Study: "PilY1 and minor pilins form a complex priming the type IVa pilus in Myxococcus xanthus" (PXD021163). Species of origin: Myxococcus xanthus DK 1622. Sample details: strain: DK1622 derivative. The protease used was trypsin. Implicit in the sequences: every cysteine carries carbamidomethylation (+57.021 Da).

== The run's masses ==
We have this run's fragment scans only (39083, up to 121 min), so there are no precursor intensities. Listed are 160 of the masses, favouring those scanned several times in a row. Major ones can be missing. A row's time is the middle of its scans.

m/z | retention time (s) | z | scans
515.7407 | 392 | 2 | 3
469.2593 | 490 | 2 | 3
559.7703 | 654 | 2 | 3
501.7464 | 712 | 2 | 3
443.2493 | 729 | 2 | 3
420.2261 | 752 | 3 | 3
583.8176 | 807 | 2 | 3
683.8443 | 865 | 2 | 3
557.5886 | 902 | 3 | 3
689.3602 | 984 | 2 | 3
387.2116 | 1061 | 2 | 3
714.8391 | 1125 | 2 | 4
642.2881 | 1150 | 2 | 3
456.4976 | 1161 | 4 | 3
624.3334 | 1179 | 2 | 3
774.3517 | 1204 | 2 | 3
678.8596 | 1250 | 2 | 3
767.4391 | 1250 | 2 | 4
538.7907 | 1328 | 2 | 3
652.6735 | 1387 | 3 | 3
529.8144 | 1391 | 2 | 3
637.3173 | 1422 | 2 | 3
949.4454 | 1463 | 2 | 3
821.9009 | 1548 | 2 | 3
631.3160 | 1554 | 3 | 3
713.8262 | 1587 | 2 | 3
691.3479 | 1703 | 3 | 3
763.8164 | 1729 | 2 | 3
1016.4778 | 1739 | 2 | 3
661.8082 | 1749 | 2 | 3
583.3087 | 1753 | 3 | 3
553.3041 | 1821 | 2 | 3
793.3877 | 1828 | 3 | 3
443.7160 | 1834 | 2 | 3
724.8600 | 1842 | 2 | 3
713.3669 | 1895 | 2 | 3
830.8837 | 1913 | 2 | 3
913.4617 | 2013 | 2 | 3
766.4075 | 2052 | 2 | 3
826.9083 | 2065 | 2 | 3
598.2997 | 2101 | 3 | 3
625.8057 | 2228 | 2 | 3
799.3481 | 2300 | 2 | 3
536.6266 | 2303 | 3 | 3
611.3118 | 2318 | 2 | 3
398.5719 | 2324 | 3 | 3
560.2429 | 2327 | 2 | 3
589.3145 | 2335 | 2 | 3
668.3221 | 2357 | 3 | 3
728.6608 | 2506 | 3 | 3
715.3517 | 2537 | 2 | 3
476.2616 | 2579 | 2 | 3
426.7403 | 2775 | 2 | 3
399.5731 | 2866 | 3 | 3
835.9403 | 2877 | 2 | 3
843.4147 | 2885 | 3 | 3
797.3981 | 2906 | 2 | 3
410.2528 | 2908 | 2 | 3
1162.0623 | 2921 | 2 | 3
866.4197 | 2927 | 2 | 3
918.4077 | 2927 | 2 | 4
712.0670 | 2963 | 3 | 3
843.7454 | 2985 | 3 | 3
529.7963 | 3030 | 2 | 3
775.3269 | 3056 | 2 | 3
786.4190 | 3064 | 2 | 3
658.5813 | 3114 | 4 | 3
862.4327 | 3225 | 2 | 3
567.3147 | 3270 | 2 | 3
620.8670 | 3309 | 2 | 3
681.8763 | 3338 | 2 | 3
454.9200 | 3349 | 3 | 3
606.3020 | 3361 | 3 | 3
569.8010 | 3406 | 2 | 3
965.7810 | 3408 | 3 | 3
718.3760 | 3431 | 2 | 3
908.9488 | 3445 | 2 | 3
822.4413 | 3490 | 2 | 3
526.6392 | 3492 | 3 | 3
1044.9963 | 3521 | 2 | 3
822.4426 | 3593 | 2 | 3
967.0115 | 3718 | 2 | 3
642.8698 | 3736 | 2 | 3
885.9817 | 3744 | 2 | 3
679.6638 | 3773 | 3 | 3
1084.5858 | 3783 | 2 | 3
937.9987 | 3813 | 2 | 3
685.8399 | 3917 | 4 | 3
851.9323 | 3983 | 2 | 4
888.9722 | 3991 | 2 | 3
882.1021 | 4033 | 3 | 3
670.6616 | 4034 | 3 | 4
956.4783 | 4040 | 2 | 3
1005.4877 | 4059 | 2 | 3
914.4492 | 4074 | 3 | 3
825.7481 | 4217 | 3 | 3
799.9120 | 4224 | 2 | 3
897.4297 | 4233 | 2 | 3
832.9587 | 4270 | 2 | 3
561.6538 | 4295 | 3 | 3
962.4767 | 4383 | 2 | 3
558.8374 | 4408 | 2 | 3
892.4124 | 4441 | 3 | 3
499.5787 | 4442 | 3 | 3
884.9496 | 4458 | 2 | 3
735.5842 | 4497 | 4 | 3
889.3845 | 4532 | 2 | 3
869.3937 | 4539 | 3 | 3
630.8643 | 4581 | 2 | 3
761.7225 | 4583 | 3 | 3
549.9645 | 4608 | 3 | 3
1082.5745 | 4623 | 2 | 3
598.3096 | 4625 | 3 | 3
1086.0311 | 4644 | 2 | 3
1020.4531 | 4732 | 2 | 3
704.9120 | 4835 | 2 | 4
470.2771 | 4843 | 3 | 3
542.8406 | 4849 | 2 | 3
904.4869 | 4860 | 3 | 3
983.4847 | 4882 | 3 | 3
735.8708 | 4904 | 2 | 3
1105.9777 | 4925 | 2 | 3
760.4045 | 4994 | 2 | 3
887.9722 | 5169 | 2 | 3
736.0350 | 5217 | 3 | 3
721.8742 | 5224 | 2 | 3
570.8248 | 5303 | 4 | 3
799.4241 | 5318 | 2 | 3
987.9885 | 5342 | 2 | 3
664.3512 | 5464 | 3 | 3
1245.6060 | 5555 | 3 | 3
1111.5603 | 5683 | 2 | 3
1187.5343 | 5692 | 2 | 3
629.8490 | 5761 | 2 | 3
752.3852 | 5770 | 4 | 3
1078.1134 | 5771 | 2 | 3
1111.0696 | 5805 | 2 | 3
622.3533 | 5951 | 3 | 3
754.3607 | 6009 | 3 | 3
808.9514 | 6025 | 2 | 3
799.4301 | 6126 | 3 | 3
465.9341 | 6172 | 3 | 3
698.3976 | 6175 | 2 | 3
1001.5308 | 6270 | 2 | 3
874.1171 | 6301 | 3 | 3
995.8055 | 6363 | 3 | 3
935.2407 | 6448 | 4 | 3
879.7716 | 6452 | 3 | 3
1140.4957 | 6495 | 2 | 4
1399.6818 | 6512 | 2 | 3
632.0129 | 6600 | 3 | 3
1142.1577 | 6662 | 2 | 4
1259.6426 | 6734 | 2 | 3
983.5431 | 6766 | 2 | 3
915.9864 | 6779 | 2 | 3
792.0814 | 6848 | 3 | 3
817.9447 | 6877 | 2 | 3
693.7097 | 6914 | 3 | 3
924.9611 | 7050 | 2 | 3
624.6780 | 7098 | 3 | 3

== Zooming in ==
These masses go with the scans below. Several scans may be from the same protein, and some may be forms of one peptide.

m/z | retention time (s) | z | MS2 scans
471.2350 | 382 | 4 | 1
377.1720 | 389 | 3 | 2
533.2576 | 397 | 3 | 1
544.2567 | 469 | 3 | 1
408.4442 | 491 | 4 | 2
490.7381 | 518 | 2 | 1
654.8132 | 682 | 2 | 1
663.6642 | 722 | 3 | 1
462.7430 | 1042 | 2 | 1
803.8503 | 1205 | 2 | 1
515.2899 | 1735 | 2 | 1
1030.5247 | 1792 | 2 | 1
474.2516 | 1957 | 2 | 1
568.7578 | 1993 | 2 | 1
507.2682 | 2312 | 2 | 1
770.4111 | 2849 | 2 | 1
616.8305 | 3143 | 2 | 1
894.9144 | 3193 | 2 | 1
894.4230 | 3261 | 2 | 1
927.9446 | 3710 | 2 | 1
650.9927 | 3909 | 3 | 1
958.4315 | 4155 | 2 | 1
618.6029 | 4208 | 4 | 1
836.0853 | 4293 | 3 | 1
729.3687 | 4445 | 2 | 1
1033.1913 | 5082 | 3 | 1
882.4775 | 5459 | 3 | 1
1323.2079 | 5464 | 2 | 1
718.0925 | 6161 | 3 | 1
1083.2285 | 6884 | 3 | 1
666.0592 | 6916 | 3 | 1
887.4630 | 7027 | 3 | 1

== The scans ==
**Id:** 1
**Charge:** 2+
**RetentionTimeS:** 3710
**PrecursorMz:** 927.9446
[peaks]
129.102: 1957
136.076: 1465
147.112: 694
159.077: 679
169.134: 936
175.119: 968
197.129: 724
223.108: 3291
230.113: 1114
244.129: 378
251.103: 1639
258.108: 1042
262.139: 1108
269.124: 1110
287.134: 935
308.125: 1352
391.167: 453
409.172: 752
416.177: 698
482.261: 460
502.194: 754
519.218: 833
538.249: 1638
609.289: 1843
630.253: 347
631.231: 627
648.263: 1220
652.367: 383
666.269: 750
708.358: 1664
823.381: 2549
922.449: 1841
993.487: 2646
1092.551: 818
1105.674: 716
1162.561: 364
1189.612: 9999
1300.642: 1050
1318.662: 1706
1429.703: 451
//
Annotation: y1 (147.112), y2 (262.139), y4 (538.249), y5 (609.289), y6 (708.358), y7 (823.381), y8 (922.449), y9 (993.487), y10 (1092.551), y11 (1189.612), y12 (1318.662), b2 (251.103), b3 (308.125), b4 (409.172), b6 (666.269), y1-H2O (129.102), y2-H2O (244.129), y12-H2O (1300.642), y13-NH3 (1429.703), b4-H2O (391.167), b5-H2O (519.218), b6-H2O (648.263), a2 (223.108), int(GT) (159.077), int(PV-CO) (169.134), int(PV) (197.129), int(TQ) (230.113), int(QE) (258.108), int(GTQ-H2O) (269.124), int(GTQ) (287.134), int(GTQE) (416.177), int(PVAVD) (482.261), Imm-Y (136.076)
Peptide call: SYGTQEPVAVDVAFEDK, very high

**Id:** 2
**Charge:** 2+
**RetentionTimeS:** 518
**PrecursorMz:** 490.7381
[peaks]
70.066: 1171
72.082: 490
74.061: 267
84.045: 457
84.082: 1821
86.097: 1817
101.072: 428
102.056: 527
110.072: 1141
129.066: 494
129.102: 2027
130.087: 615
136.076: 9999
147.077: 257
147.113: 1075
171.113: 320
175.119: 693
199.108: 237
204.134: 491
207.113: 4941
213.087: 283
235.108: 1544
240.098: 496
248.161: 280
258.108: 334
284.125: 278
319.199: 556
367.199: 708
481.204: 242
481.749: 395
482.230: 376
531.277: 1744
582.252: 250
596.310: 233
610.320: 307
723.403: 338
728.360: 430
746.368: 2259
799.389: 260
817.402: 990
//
Annotation: y1 (147.113), y2 (248.161), y3 (319.199), y5 (531.277), y8 (746.368), y9 (817.402), b2 (235.108), y1-H2O (129.102), y1-NH3 (130.087), y8-H2O (728.360), y9-H2O (799.389), a2 (207.113), int(AG-CO) (101.072), int(AG) (129.066), int(TP-CO) (171.113), int(TP) (199.108), int(PD) (213.087), int(PDA) (284.125), Imm-P (70.066), Imm-T (74.061), Imm-K-NH3 (84.082), Imm-Y (136.076)
Peptide call: YAGGTPDATK, very high

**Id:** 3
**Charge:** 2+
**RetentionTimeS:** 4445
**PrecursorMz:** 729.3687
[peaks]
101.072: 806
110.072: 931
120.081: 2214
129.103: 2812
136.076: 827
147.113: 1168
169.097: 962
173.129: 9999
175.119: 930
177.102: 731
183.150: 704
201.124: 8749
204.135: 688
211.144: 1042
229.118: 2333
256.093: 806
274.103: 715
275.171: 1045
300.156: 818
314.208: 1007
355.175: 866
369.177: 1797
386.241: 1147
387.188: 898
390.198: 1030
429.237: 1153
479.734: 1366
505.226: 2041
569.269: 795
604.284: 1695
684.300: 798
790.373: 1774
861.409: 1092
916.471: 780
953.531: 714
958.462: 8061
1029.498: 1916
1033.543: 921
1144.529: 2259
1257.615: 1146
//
Annotation: y1 (147.113), y2 (204.135), y3 (275.171), y4 (390.198), y5 (505.226), y7 (790.373), y8 (861.409), y9 (958.462), y9(2+) (479.734), y10 (1029.498), y11 (1144.529), y12 (1257.615), b2 (201.124), b3 (314.208), b4 (429.237), y1-H2O (129.103), a2 (173.129), int(AP) (169.097), int(LD) (229.118), int(LDA) (300.156), int(PAW) (355.175), int(PAWVD) (569.269), int(PAWVDD) (684.300)
Peptide call: SLLDAPAWVDDAGK, very high

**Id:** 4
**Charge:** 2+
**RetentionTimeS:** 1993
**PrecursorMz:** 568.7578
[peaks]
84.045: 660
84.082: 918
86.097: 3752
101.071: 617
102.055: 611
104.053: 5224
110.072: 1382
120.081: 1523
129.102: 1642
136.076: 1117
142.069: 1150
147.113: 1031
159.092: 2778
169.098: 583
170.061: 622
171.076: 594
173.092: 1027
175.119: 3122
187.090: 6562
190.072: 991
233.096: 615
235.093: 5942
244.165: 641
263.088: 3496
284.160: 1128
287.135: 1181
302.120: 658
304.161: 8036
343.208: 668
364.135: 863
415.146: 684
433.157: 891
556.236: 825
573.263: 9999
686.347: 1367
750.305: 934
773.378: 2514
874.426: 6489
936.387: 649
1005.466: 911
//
Annotation: y1 (175.119), y2 (304.161), y5 (573.263), y5(2+) (287.135), y6 (686.347), y7 (773.378), y8 (874.426), y9 (1005.466), b2 (263.088), b3 (364.135), y5-NH3 (556.236), b4-H2O (433.157), a2 (235.093), int(MT) (233.096), Imm-E-H2O (84.045), Imm-L/I (86.097), Imm-E (102.055), Imm-M (104.053)
Peptide call: MMTSLPGDER, very high

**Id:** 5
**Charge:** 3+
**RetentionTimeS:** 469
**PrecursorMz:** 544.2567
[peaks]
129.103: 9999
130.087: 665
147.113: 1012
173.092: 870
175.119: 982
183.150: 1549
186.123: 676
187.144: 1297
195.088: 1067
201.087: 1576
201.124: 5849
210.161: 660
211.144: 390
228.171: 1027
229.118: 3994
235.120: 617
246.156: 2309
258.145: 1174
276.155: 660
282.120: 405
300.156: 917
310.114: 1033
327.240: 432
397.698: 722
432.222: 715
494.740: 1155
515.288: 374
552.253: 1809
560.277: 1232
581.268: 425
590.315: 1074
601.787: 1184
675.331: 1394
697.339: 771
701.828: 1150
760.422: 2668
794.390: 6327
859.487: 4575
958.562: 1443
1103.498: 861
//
Annotation: y1 (175.119), y2 (246.156), y4 (432.222), y5 (560.277), y6 (697.339), y7 (794.390), y7(2+) (397.698), y9(2+) (494.740), y10 (1103.498), y10(2+) (552.253), y11(2+) (601.787), y13(2+) (701.828), b2 (229.118), b3 (300.156), a2 (201.124), int(EA-CO) (173.092), int(GH) (195.088), int(EA) (201.087), int(HP) (235.120), int(DGH) (310.114)
Peptide call: VEAEVDGHPHQGEAR, very high
Likely interfering peptide: KVVGLGKEEK (2+, m/z 543.83): y1 (147.113), b2 (228.171), y2 (276.155), b3 (327.240), y5 (590.315), y7 (760.422), y8 (859.487), y9 (958.562)

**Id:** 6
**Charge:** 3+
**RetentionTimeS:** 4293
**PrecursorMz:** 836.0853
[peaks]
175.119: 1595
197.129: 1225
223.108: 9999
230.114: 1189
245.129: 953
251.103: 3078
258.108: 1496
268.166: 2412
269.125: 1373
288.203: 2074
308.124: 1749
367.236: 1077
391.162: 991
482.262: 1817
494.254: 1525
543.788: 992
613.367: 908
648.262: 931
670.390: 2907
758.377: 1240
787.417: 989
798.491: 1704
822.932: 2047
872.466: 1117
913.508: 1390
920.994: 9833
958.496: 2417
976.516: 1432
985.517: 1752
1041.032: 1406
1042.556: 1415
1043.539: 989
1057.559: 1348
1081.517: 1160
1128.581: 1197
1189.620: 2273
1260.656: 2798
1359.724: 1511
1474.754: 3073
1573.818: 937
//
Against scan 1, this peptide measures about 651.36 Da heavier. The peaks in common include scan 1's b2 and b3. Shifted by that mass: scan 1's y1 to 798.491 (y7 here), y2 to 913.508 (y8 here), y4 to 1189.620 (y10 here), y5 to 1260.656 (y11 here), y6 to 1359.724 (y12 here).
Annotation: y1 (175.119), y2 (288.203), y5 (613.367), y6 (670.390), y7 (798.491), y8 (913.508), y9 (1042.556), y10 (1189.620), y11 (1260.656), y12 (1359.724), y13 (1474.754), y14 (1573.818), y14(2+) (787.417), y15(2+) (822.932), y16(2+) (872.466), y17(2+) (920.994), y18(2+) (985.517), y21(2+) (1128.581), b2 (251.103), b3 (308.124), y18-H2O(2+) (976.516), y19-NH3(2+) (1041.032), b4-H2O (391.162), b6-H2O (648.262), a2 (223.108), int(PV) (197.129), int(TQ) (230.114), int(QE) (258.108), int(PVA) (268.166), int(PVAV) (367.236), int(PVAVD) (482.262)
Peptide call: SYGTQEPVAVDVAFEDKGPVELR, very high

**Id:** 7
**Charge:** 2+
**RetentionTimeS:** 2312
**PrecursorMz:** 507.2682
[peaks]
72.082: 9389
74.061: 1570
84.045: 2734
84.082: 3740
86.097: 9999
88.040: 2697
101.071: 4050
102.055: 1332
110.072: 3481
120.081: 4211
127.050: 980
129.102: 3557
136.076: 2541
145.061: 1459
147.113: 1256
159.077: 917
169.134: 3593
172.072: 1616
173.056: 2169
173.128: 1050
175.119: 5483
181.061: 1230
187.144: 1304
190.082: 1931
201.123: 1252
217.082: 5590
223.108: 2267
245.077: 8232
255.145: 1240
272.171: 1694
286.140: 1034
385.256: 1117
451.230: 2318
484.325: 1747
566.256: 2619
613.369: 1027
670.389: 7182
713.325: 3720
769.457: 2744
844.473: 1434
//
Annotation: y1 (175.119), y2 (272.171), y3 (385.256), y4 (484.325), y5 (613.369), y6 (670.389), y7 (769.457), b2 (245.077), y2-NH3 (255.145), a1 (88.040), a2 (217.082), int(EVG) (286.140), Imm-V (72.082), Imm-E-H2O (84.045), Imm-L/I (86.097), Imm-E (102.055)
Peptide call: DEVGEVLPR, very high

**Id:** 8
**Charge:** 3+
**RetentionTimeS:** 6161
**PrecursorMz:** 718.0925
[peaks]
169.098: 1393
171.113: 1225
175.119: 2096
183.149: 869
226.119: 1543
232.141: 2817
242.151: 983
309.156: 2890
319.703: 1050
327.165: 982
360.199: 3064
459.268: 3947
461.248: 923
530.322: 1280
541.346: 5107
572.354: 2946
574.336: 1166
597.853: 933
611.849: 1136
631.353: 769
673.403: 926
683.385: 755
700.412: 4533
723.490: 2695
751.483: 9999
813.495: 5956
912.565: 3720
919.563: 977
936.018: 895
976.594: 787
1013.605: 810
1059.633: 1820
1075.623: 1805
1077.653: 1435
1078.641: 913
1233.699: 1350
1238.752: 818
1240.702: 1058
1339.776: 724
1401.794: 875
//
Annotation: y1 (175.119), y2 (232.141), y3 (360.199), y4 (459.268), y5 (572.354), y6 (700.412), y7 (813.495), y8 (912.565), y9 (1075.623), y11 (1233.699), y13 (1401.794), b5 (541.346), b6(2+) (319.703), b7 (751.483), b10 (976.594), b12 (1240.702), b13 (1339.776), y6-NH3 (683.385), b11-H2O (1059.633), b11-H2O(2+) (530.322), b12-H2O(2+) (611.849), a7 (723.490), int(AP) (169.098), int(PAG) (226.119), int(LQ) (242.151), int(PAGT) (327.165)
Peptide call: RVTLAPLPAGTYVLQLVQGR, very high

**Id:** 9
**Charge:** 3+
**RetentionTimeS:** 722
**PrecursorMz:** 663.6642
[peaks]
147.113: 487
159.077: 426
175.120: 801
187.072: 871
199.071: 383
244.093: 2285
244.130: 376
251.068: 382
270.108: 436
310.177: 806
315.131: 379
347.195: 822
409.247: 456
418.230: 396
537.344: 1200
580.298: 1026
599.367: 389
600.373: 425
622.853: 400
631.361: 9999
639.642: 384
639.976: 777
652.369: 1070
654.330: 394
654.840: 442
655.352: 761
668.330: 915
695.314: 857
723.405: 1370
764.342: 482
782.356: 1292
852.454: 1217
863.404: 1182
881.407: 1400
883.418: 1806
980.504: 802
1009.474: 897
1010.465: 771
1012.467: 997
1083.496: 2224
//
Annotation: y1 (147.113), y2 (310.177), y3 (409.247), y4 (537.344), y5 (652.369), y6 (723.405), y7 (852.454), y8 (980.504), b2 (187.072), b7 (695.314), b8 (782.356), b9 (881.407), b10 (1009.474), b3-H2O (270.108), b8-H2O (764.342), b9-H2O (863.404), a2 (159.077), int(TAA) (244.130)
Peptide call: ADTAAHQSVQQEAN[+0.9840]KVYK, moderate

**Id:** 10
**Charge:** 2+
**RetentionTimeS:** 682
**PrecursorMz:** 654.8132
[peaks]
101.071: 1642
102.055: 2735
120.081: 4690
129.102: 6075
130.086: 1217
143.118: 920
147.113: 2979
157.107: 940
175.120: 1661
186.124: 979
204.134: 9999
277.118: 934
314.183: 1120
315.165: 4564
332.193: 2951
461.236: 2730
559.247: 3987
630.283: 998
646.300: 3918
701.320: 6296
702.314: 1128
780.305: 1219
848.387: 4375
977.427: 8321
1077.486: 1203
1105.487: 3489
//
Annotation: y1 (147.113), y2 (204.134), y3 (332.193), y4 (461.236), b5 (559.247), b6 (630.283), b7 (701.320), b8 (848.387), b9 (977.427), b10 (1105.487), y1-H2O (129.102), y1-NH3 (130.086), y2-H2O (186.124), y3-H2O (314.183), y3-NH3 (315.165), prec-NH3(2+) (646.300), int(FE) (277.118), Imm-Q (101.071), Imm-E (102.055), Imm-F (120.081)
Peptide call: RETGDAAFEQGK, very high

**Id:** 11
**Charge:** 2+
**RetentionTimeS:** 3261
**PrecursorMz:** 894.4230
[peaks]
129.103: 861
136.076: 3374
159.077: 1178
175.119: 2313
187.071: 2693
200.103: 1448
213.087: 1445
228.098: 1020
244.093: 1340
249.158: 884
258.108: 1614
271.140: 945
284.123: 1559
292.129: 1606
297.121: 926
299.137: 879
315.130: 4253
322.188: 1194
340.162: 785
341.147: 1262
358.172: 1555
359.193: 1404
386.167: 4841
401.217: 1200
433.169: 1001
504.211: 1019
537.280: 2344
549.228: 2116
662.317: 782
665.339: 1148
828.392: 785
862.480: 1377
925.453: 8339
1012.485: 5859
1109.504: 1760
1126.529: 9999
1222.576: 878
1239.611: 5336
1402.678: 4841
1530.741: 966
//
Annotation: y1 (175.119), y2 (322.188), y4 (537.280), y5 (665.339), y7 (925.453), y8 (1012.485), y9 (1126.529), y10 (1239.611), y11 (1402.678), y13 (1530.741), b2 (187.071), b3 (258.108), b4 (315.130), b5 (386.167), b6 (549.228), b7 (662.317), y9-NH3 (1109.504), y10-NH3 (1222.576), b4-H2O (297.121), a2 (159.077), a5 (358.172), int(AAG) (200.103), int(AAGA) (271.140), int(YQ) (292.129), int(NSP) (299.137), Imm-Y (136.076)
Peptide call: DAAGAYLNSPYQSQFR, very high

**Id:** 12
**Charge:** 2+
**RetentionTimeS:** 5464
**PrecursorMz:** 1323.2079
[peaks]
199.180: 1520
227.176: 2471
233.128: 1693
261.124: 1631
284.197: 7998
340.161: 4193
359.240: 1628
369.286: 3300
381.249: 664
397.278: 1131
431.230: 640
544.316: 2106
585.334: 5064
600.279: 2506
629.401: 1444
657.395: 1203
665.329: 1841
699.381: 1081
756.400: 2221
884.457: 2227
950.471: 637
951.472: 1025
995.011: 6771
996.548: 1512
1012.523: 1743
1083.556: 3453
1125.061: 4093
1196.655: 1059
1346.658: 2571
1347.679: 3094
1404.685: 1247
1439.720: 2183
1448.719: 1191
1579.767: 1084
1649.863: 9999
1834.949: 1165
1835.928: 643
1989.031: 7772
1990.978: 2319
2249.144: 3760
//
Annotation: y3 (359.240), y5 (585.334), y6 (699.381), y7 (756.400), y8 (884.457), y9 (1012.523), y10 (1083.556), y11 (1196.655), y13 (1439.720), y15 (1649.863), y17 (1834.949), y19 (1989.031), y19(2+) (995.011), y21 (2249.144), y21(2+) (1125.061), b2 (227.176), b3 (284.197), b4 (397.278), b6 (657.395), b10 (996.548), a2 (199.180), a4 (369.286), a6 (629.401), int(PY-CO) (233.128), int(PY) (261.124), int(PGGQ) (340.161), int(LGLP) (381.249), int(GLPY) (431.230), int(PYPGGQ) (600.279)
Peptide call: ILGLPYPGGQPIDQLAQQGNPEAIR, very high

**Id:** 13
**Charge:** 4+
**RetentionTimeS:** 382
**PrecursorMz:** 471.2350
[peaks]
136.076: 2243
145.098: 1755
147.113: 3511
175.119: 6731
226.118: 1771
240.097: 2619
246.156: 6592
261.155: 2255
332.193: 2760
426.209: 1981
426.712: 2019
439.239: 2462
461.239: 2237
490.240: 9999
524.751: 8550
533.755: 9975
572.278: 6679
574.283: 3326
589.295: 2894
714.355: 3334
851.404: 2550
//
Annotation: y1 (147.113), y2 (261.155), y3 (332.193), y4 (461.239), y5 (589.295), b5 (572.278), b7 (714.355), b8 (851.404), b8(2+) (426.209), b9(2+) (490.240), b10(2+) (533.755), b10-H2O(2+) (524.751), b11-H2O(2+) (574.283), b8(2+)+i (426.712)
Peptide call: QRADTAAHQSVQQEANK, very high

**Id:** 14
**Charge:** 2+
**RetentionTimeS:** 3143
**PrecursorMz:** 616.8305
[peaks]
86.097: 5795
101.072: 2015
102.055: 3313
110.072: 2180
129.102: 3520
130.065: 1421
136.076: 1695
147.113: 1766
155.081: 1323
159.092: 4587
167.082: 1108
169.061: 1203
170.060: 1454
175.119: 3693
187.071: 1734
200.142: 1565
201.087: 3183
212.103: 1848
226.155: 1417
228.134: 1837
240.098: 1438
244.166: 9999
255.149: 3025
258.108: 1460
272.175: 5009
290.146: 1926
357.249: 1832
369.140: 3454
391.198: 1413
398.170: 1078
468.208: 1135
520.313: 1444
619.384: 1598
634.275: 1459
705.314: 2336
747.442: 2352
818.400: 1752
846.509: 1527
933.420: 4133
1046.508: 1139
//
Annotation: y1 (147.113), y2 (244.166), y3 (357.249), y4 (520.313), y5 (619.384), y6 (747.442), y7 (846.509), b2 (187.071), b3 (258.108), y1-H2O (129.102), y2-H2O (226.155), b2-H2O (169.061), b3-H2O (240.098), b4-H2O (369.140), b5-H2O (468.208), a1 (102.055), int(AE) (201.087), int(VQ) (228.134), int(QVY) (391.198), Imm-L/I (86.097), Imm-Q (101.072), Imm-Y (136.076)
Peptide call: EGAEVQVYLPK, very high

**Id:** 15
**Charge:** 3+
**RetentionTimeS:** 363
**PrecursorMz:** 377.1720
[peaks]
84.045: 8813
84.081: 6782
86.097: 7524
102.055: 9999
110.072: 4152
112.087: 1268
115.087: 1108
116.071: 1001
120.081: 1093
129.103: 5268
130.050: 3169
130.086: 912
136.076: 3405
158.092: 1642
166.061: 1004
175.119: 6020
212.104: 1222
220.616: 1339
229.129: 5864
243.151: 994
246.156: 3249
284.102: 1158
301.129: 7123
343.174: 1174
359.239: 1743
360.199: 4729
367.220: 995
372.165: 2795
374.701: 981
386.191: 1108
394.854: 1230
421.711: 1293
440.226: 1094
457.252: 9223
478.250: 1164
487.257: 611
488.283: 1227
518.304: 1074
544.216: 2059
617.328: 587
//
Annotation: none made
Peptide call: unidentified

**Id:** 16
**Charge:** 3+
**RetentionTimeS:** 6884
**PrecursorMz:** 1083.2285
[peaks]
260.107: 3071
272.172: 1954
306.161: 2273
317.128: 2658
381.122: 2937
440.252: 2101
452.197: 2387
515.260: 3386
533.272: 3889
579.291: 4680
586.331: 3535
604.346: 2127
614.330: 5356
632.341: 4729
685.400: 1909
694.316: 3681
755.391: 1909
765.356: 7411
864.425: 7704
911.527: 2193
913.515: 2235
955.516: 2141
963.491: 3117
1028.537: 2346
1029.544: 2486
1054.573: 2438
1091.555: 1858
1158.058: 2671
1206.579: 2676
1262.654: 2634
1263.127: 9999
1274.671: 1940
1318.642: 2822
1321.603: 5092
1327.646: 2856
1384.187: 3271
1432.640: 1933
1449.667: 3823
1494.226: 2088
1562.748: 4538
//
Annotation: y2 (306.161), y5 (579.291), y6 (694.316), y7 (765.356), y8 (864.425), y9 (963.491), y10 (1091.555), y11 (1206.579), y12 (1321.603), y13 (1449.667), y14 (1562.748), b6 (533.272), b7 (632.341), y13-NH3 (1432.640), b6-H2O (515.260), b7-H2O (614.330), a7 (604.346)
Peptide call: VFGTGAVPVTSISLEQVLQDDQVVADSSVMR, high

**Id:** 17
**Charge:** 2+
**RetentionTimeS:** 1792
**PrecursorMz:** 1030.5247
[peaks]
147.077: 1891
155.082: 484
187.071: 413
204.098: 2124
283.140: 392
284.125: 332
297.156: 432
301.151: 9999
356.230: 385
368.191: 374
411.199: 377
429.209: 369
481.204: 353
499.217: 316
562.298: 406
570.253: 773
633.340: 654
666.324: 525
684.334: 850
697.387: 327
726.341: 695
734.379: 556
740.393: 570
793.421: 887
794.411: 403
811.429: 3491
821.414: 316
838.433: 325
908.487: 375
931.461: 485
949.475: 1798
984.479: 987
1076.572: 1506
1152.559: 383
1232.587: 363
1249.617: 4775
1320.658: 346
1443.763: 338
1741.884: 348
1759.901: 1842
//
Annotation: y1 (147.077), y2 (204.098), y3 (301.151), y4 (429.209), y10 (984.479), y12 (1152.559), y13 (1249.617), y14 (1320.658), b3 (356.230), b7 (740.393), b8 (811.429), b9 (908.487), b11 (1076.572), b15 (1443.763), b18 (1759.901), y2-NH3 (187.071), y3-H2O (283.140), y3-NH3 (284.125), y4-H2O (411.199), y5-NH3 (499.217), y13-NH3 (1232.587), b8-H2O (793.421), b8-NH3 (794.411), b18-H2O (1741.884), int(PG) (155.082), int(PAQ) (297.156), int(APAQ) (368.191), int(PPAPAQ) (562.298)
Peptide call: LKNPESAAPPAPAQATSQPGQ, very high

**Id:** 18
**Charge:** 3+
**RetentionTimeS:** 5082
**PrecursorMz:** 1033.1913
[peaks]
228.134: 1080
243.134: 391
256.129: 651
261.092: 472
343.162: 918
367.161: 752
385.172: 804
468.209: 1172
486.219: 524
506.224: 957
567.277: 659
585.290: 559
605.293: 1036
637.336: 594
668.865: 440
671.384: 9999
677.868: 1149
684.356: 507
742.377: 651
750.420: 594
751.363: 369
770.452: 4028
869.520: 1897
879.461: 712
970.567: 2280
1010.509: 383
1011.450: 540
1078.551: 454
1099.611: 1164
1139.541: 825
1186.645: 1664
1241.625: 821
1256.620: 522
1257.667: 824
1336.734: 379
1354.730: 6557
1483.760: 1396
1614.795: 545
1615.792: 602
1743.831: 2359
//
Annotation: y6 (671.384), y7 (770.452), y8 (869.520), y9 (970.567), y10 (1099.611), y11 (1186.645), y18(2+) (1010.509), b2 (228.134), b3 (343.162), b4 (506.224), b5 (605.293), b9 (1078.551), b10 (1241.625), b12 (1483.760), b12(2+) (742.377), b13 (1614.795), b14 (1743.831), y13-H2O (1336.734), y13-H2O(2+) (668.865), int(LE) (243.134), int(PAS) (256.129), int(EM) (261.092), int(EPAS) (385.172), int(PASET) (486.219), int(PASETV) (585.290), int(PTFYLE) (751.363), b13+i (1615.792)
Peptide call: VQDYVKPTFYLEMEPASETVVPGQTLR, very high

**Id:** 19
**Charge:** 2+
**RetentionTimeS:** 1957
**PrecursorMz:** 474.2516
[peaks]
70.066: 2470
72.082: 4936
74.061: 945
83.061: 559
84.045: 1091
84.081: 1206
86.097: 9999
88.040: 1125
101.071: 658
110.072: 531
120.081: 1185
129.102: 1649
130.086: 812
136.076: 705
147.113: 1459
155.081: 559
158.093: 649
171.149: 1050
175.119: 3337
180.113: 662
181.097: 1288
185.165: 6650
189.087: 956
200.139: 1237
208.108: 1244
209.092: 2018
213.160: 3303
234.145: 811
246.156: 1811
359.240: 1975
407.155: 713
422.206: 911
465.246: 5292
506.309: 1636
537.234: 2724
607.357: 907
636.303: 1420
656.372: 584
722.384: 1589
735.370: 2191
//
Annotation: y1 (175.119), y2 (246.156), y3 (359.240), y4 (506.309), y5 (607.357), y6 (722.384), y1-NH3 (158.093), b2-H2O (208.108), b2-NH3 (209.092), a1 (101.071), prec-H2O(2+) (465.246), Imm-P (70.066), Imm-T (74.061), Imm-Q-NH3 (84.045), Imm-L/I (86.097), Imm-D (88.040), Imm-F (120.081)
Peptide call: QPDTFLAR, very high

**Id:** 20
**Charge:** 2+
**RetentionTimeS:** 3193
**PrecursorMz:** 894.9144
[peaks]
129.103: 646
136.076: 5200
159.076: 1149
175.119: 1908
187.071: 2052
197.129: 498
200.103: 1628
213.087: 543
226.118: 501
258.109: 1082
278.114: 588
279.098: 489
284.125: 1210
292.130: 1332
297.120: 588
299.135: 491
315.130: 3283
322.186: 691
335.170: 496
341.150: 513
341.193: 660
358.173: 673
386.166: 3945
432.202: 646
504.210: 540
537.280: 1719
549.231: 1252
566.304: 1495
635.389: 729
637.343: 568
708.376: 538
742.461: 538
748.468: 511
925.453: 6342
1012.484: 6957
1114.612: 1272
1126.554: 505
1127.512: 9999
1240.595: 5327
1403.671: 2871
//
Compared with scan 11, the neutral mass is about 0.98 Da heavier. Recurring here: that scan's b4, b5, b6, y1, y2, y4, y7 and y8. Moved by the same mass: scan 11's y9 to 1127.512, y10 to 1240.595, y11 to 1403.671.
Annotation: y1 (175.119), y2 (322.186), y4 (537.280), y7 (925.453), y8 (1012.484), y9 (1127.512), y10 (1240.595), y11 (1403.671), b2 (187.071), b3 (258.109), b4 (315.130), b5 (386.166), b6 (549.231), b4-H2O (297.120), a2 (159.076), a5 (358.173), int(AAG) (200.103), int(YQ) (292.130), Imm-Y (136.076)
Peptide call: DAAGAYLN[+0.9840]SPYQSQFR, very high

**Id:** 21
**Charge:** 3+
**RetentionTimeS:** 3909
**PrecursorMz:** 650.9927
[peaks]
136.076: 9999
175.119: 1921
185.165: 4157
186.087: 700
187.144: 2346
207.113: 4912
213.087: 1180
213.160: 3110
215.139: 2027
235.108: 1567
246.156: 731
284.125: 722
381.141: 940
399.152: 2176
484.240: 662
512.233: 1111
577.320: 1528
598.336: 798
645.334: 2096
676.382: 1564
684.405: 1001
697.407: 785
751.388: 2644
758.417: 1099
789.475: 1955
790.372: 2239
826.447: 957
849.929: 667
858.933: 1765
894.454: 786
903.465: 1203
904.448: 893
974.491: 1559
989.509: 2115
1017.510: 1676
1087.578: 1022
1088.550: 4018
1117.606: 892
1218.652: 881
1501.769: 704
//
Against scan 2, this peptide measures about 970.49 Da heavier. Recurring here: scan 2's b2. Shifted by that mass: that scan's y1 to 1117.606 (y8 here), y2 to 1218.652 (y9 here), y5 to 1501.769 (y12 here).
Annotation: y1 (175.119), y4 (598.336), y5 (697.407), y6 (826.447), y7 (989.509), y8 (1117.606), y9 (1218.652), y12 (1501.769), y12(2+) (751.388), y15(2+) (858.933), y16(2+) (894.454), b2 (235.108), y15-H2O(2+) (849.929), a2 (207.113), int(AGG) (186.087), int(PD) (213.087), int(PDA) (284.125), Imm-Y (136.076)
Peptide call: YAGGTPDATKYEVFLYR, very high

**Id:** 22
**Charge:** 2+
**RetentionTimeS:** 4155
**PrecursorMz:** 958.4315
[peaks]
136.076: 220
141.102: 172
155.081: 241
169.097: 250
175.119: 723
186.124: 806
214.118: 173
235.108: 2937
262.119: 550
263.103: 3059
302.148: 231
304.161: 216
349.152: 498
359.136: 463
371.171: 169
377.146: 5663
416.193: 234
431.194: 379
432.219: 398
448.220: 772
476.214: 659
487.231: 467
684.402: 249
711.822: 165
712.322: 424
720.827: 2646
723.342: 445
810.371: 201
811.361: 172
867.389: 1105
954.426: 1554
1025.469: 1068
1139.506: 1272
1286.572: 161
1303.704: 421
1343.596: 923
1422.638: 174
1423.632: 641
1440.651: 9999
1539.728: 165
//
Annotation: y1 (175.119), y2 (304.161), y3 (432.219), y6 (723.342), y7 (810.371), y8 (867.389), y9 (954.426), y10 (1025.469), y11 (1139.506), y12 (1286.572), y13 (1343.596), y14 (1440.651), y14(2+) (720.827), y15 (1539.728), b2 (263.103), b3 (377.146), b4 (476.214), y14-H2O (1422.638), y14-NH3 (1423.632), y14-H2O(2+) (711.822), b3-H2O (359.136), a2 (235.108), a3 (349.152), a4 (448.220), int(PG) (155.081), int(NV-CO) (186.124), int(NV) (214.118), int(FN) (262.119), int(PGF) (302.148), int(PGFN) (416.193), int(PGFNA) (487.231)
Peptide call: DFNVPGFNASGSSGFQER, very high

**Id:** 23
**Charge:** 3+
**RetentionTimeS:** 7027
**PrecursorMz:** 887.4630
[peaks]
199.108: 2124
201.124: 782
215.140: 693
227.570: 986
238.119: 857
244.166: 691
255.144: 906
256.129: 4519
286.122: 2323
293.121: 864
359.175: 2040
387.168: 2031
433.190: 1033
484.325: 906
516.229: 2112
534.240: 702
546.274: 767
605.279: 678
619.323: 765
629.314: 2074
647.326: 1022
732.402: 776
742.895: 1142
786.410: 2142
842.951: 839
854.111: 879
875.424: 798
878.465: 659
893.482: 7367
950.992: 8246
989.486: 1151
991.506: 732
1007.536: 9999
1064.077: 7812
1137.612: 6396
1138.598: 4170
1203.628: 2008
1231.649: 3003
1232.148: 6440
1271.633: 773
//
Annotation: y4 (484.325), y13(2+) (742.895), y14(2+) (786.410), y15(2+) (842.951), y16(2+) (893.482), y17(2+) (950.992), y18(2+) (1007.536), y19(2+) (1064.077), y20(2+) (1137.612), y22(2+) (1231.649), b2 (199.108), b3 (256.129), b4 (387.168), b5 (534.240), b6 (647.326), b8 (875.424), y2-NH3 (255.144), y23-NH3(2+) (1271.633), b3-H2O (238.119), b5-H2O (516.229), b6-H2O (629.314), a4 (359.175), int(LS) (201.124), int(TL) (215.140), int(PGM) (286.122), int(PGMF) (433.190), int(PGMFL) (546.274), y22(2+)+i (1232.148)
Peptide call: TPGMFLLDTLSPAFRDEVGEVLPR, high

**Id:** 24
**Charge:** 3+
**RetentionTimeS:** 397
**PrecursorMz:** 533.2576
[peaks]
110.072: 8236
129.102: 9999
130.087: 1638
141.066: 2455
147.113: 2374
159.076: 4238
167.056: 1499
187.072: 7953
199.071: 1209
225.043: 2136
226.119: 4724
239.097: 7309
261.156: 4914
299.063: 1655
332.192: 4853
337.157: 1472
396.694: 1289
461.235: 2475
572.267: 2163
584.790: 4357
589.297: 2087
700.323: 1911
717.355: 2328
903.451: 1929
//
Relative to scan 13, the neutral mass is about 284.16 Da lighter. Recurring here: that scan's y1, y2, y3, y4 and y5.
Annotation: y1 (147.113), y2 (261.156), y3 (332.192), y4 (461.235), y5 (589.297), y6 (717.355), y8 (903.451), y10(2+) (584.790), b2 (187.072), y1-H2O (129.102), y1-NH3 (130.087), y5-NH3 (572.267), y6-NH3 (700.323), a2 (159.076), Imm-H (110.072)
Peptide call: ADTAAHQSVQQEANK, very high

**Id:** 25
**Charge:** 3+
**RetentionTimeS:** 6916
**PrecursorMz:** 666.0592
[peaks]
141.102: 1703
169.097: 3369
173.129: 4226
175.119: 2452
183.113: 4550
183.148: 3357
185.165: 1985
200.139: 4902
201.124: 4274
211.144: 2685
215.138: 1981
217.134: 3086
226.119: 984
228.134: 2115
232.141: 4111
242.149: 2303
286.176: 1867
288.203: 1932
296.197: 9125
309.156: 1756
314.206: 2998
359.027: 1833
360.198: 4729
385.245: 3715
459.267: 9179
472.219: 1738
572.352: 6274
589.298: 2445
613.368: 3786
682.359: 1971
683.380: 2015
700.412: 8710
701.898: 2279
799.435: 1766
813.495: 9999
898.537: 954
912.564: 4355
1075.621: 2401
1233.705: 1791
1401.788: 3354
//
Compared with scan 8, the neutral mass is about 156.10 Da lighter. The peaks in common include that scan's y4, y5, y6, y7, y8, y9, y11 and y13. Moved by the same mass: that scan's b5 to 385.245 (b4 here).
Annotation: y1 (175.119), y2 (232.141), y3 (360.198), y4 (459.267), y5 (572.352), y6 (700.412), y7 (813.495), y8 (912.564), y9 (1075.621), y11 (1233.705), y13 (1401.788), b2 (201.124), b3 (314.206), b4 (385.245), y6-NH3 (683.380), b2-H2O (183.113), b3-H2O (296.197), a2 (173.129), int(AP-CO) (141.102), int(AP) (169.097), int(PL-CO) (183.148), int(VQ-CO) (200.139), int(PL) (211.144), int(TL) (215.138), int(PAG) (226.119), int(VQ) (228.134), int(LQ) (242.149), int(TLA) (286.176), int(PAGTYV) (589.298)
Peptide call: VTLAPLPAGTYVLQLVQGR, very high

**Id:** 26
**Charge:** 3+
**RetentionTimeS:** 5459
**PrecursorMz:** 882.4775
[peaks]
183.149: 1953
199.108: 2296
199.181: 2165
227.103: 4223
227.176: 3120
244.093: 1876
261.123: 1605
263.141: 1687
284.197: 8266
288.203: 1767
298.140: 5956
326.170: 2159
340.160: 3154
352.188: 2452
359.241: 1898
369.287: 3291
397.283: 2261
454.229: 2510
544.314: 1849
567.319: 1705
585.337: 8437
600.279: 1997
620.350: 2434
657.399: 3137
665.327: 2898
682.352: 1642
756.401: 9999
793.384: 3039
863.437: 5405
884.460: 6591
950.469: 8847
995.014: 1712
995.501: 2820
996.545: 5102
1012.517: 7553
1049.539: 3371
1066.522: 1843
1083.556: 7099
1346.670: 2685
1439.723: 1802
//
The same neutral mass as scan 12, at another charge and at about the same time. Shared peaks include scan 12's y3, y5, y7, y8, y9, y10, y13 and y19(2+).
Annotation: y2 (288.203), y3 (359.241), y5 (585.337), y7 (756.401), y8 (884.460), y9 (1012.517), y10 (1083.556), y13 (1439.723), y19(2+) (995.014), b2 (227.176), b3 (284.197), b4 (397.283), b6 (657.399), b10 (996.545), y6-NH3 (682.352), y9-NH3 (995.501), y10-NH3 (1066.522), a2 (199.181), a4 (369.287), int(PE-CO) (199.108), int(PE) (227.103), int(DQ) (244.093), int(PY) (261.123), int(PEA) (298.140), int(PID) (326.170), int(PGGQ) (340.160), int(QPID) (454.229), int(PYPGGQ) (600.279)
Peptide call: ILGLPYPGGQPIDQLAQQGNPEAIR, very high
Likely interfering peptide: IAYQSFNLEMTPEAVSGADFQVAR (3+, m/z 882.10): y5 (620.350), y8 (863.437), y9 (950.469), y10 (1049.539), y13 (1346.670)

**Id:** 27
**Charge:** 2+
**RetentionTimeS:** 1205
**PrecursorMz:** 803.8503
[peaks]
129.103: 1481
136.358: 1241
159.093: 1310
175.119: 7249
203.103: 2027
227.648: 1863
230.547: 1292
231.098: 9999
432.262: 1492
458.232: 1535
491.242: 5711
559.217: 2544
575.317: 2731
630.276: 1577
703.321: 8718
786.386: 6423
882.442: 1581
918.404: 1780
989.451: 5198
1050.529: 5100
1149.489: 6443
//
Annotation: y1 (175.119), y4 (491.242), y6 (703.321), y8 (918.404), y9 (989.451), y10 (1149.489), b2 (231.098), b4 (458.232), y11-H2O(2+) (630.276), a2 (203.103)
Peptide call: TEVQCANTPDGVCR, very high

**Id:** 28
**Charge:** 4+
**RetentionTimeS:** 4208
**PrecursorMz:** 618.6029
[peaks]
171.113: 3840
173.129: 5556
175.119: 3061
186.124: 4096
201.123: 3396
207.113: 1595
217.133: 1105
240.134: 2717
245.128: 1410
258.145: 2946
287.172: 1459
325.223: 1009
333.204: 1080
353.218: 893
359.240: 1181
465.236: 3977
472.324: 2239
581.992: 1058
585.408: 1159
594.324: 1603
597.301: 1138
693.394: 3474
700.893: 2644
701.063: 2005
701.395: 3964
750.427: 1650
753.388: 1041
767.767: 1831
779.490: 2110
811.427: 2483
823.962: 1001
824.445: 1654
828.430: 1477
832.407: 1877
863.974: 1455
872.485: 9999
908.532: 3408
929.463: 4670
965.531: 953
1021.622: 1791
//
Annotation: y1 (175.119), y3 (359.240), y4 (472.324), y5 (585.408), y7 (779.490), y8 (908.532), y9 (1021.622), y13(2+) (700.893), y14(2+) (750.427), y15(2+) (823.962), y16(2+) (872.485), y16(3+) (581.992), y20(3+) (701.063), y22(3+) (767.767), b2 (171.113), b3 (258.145), y16-NH3(2+) (863.974), b3-H2O (240.134), b4-H2O (353.218), int(LS-CO) (173.129), int(GK) (186.124), int(LS) (201.123), int(PF-CO) (217.133), int(PF) (245.128), int(TGK) (287.172), y20(3+)+i (701.395)
Peptide call: GLSLATGKPFVGANHLEGHLLAIR, very high

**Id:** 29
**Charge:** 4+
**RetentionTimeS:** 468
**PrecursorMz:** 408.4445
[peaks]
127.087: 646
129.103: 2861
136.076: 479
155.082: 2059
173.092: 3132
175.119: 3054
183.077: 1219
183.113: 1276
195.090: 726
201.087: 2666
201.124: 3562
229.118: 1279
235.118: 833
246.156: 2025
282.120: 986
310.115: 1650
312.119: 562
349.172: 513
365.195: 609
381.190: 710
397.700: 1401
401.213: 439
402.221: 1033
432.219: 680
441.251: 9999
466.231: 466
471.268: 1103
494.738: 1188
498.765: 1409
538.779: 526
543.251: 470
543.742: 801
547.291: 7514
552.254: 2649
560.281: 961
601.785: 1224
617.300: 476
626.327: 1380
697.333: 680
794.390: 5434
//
Same neutral mass as scan 5, in a different charge state and at about the same time. Shared peaks include that scan's y4, y5, y6, y7, y7(2+), y9(2+), y10(2+) and y11(2+).
Annotation: y1 (175.119), y2 (246.156), y4 (432.219), y5 (560.281), y6 (697.333), y6(2+) (349.172), y7 (794.390), y7(2+) (397.700), y8(2+) (466.231), y9(2+) (494.738), y10(2+) (552.254), y11(2+) (601.785), b2 (229.118), y5-NH3 (543.251), y10-NH3(2+) (543.742), a2 (201.124), int(DGH) (310.115)
Peptide call: VEAEVDGHPHQGEAR, very high

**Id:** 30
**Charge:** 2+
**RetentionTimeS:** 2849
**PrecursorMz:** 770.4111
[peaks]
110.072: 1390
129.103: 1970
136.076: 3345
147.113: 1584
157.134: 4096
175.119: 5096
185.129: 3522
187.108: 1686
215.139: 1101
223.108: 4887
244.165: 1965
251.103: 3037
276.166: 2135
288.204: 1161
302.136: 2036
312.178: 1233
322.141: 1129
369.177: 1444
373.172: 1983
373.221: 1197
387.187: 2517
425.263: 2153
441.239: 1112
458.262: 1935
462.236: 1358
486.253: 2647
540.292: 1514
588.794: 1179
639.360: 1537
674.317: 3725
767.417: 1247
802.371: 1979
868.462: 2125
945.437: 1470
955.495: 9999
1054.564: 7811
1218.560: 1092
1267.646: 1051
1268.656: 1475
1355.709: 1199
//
Annotation: y1 (175.119), y2 (312.178), y3 (425.263), y4 (540.292), y5 (639.360), y6 (767.417), y7 (868.462), y8 (955.495), y9 (1054.564), y11 (1268.656), b2 (185.129), b4 (387.187), b5 (486.253), b4-H2O (369.177), a2 (157.134), a3 (244.165), a5 (458.262), int(VS) (187.108), int(SDV) (302.136), Imm-H (110.072)
Peptide call: ALSDVVSTQVDIHR, very high

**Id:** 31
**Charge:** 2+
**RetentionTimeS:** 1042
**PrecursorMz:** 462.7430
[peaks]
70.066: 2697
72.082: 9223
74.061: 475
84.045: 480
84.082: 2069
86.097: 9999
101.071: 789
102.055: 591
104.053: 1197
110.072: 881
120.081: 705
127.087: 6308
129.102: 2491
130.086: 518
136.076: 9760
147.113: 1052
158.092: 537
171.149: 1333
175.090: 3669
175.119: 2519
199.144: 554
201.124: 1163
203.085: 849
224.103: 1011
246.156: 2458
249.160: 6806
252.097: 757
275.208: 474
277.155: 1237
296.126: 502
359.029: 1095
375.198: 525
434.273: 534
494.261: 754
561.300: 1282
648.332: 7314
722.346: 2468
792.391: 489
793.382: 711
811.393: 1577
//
Annotation: y1 (175.119), y2 (246.156), y3 (375.198), y5 (561.300), y6 (648.332), y7 (811.393), b2 (277.155), y1-NH3 (158.092), y7-H2O (793.382), a2 (249.160), Imm-V (72.082), Imm-E-H2O (84.045), Imm-L/I (86.097), Imm-E (102.055), Imm-Y (136.076)
Peptide call: LYSSVEAR, very high

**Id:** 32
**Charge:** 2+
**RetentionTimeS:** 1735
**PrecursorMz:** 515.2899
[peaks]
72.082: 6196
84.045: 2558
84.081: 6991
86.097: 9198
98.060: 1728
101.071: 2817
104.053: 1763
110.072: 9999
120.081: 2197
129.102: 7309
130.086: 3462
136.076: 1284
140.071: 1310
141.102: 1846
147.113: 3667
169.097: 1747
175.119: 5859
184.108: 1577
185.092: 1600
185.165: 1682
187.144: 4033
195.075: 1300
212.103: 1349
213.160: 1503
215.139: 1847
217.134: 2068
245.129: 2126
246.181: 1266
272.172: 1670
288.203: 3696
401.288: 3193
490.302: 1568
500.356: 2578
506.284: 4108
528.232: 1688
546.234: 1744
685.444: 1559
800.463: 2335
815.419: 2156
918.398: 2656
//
Annotation: y1 (175.119), y2 (288.203), y3 (401.288), y4 (500.356), y7 (800.463), b2-H2O (212.103), a1 (101.071), prec-H2O(2+) (506.284), Imm-V (72.082), Imm-Q-NH3 (84.045), Imm-L/I (86.097)
Peptide call: QTDGQVLLR, very high

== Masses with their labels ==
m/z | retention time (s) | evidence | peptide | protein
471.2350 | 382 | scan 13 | QRADTAAHQSVQQEANK | Uncharacterized protein (Q1D570)
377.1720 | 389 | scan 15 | no label | -
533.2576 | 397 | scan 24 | ADTAAHQSVQQEANK | Uncharacterized protein (Q1D570)
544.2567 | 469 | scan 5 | VEAEVDGHPHQGEAR | Alpha-2-macroglobulin (Q1DES0)
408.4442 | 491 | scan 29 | VEAEVDGHPHQGEAR | Alpha-2-macroglobulin (Q1DES0)
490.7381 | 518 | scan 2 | YAGGTPDATK | Alpha-2-macroglobulin (Q1DES0)
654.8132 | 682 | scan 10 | RETGDAAFEQGK | Uncharacterized protein (Q1D570)
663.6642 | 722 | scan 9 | ADTAAHQSVQQEAN[+0.9840]KVYK (uncertain) | Uncharacterized protein (Q1D570), if the peptide is right
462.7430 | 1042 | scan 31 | LYSSVEAR | Alpha-2-macroglobulin (Q1DES0)
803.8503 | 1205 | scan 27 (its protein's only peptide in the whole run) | TEVQCANTPDGVCR | Uncharacterized protein (Q1D119) (rests on one peptide)
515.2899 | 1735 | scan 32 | QTDGQVLLR | Alpha-2-macroglobulin (Q1DES0)
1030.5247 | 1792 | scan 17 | LKNPESAAPPAPAQATSQPGQ | Uncharacterized protein (Q1D570)
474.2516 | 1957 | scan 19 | QPDTFLAR | Alpha-2-macroglobulin (Q1DES0)
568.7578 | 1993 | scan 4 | MMTSLPGDER | Uncharacterized protein (Q1D570)
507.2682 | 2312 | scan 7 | DEVGEVLPR | Alpha-2-macroglobulin (Q1DES0)
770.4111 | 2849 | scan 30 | ALSDVVSTQVDIHR | tsaD
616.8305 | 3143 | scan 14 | EGAEVQVYLPK | Alpha-2-macroglobulin (Q1DES0)
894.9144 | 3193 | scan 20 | DAAGAYLN[+0.9840]SPYQSQFR | Uncharacterized protein (Q1D570)
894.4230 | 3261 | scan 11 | DAAGAYLNSPYQSQFR | Uncharacterized protein (Q1D570)
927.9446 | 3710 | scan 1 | SYGTQEPVAVDVAFEDK | Alpha-2-macroglobulin (Q1DES0)
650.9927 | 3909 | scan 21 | YAGGTPDATKYEVFLYR | Alpha-2-macroglobulin (Q1DES0)
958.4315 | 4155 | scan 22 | DFNVPGFNASGSSGFQER | Alpha-2-macroglobulin (Q1DES0)
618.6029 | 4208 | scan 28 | GLSLATGKPFVGANHLEGHLLAIR | tsaD
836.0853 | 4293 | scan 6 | SYGTQEPVAVDVAFEDKGPVELR | Alpha-2-macroglobulin (Q1DES0)
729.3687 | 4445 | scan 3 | SLLDAPAWVDDAGK | Alpha-2-macroglobulin (Q1DES0)
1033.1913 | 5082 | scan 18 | VQDYVKPTFYLEMEPASETVVPGQTLR | Alpha-2-macroglobulin (Q1DES0)
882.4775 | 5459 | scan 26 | ILGLPYPGGQPIDQLAQQGNPEAIR | tsaD
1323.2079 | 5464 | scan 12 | ILGLPYPGGQPIDQLAQQGNPEAIR | tsaD
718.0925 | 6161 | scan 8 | RVTLAPLPAGTYVLQLVQGR | Alpha-2-macroglobulin (Q1DES0)
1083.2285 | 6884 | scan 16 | VFGTGAVPVTSISLEQVLQDDQVVADSSVMR | Uncharacterized protein (Q1DCK0)
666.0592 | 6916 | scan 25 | VTLAPLPAGTYVLQLVQGR | Alpha-2-macroglobulin (Q1DES0)
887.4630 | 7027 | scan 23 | TPGMFLLDTLSPAFRDEVGEVLPR | Alpha-2-macroglobulin (Q1DES0)

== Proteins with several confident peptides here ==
- Scans 1, 2, 3, 5, 6, 7, 8, 14, 18, 19, 21, 22, 23, 25, 29, 31 and 32: 16 peptides of Alpha-2-macroglobulin (MXAN_0585, Q1DES0). These scans cover residues 31-53, 96-119, 165-202, 220-228, 238-248, 321-328, 378-419, 427-457 and 482-489 of its 1572 residues.
- Scans 4, 10, 11, 13, 17, 20 and 24: 6 peptides of Uncharacterized protein (MXAN_4024, Q1D570). These scans cover residues 121-137, 141-150, 182-193, 284-299 and 308-328 of its 328 residues. Scan 9 may belong here too.
- Scans 12, 26, 28 and 30: 3 peptides of tRNA N6-adenosine threonylcarbamoyltransferase (tsaD, Q1DAP3). These scans cover residues 24-37, 97-120 and 172-196 of its 331 residues.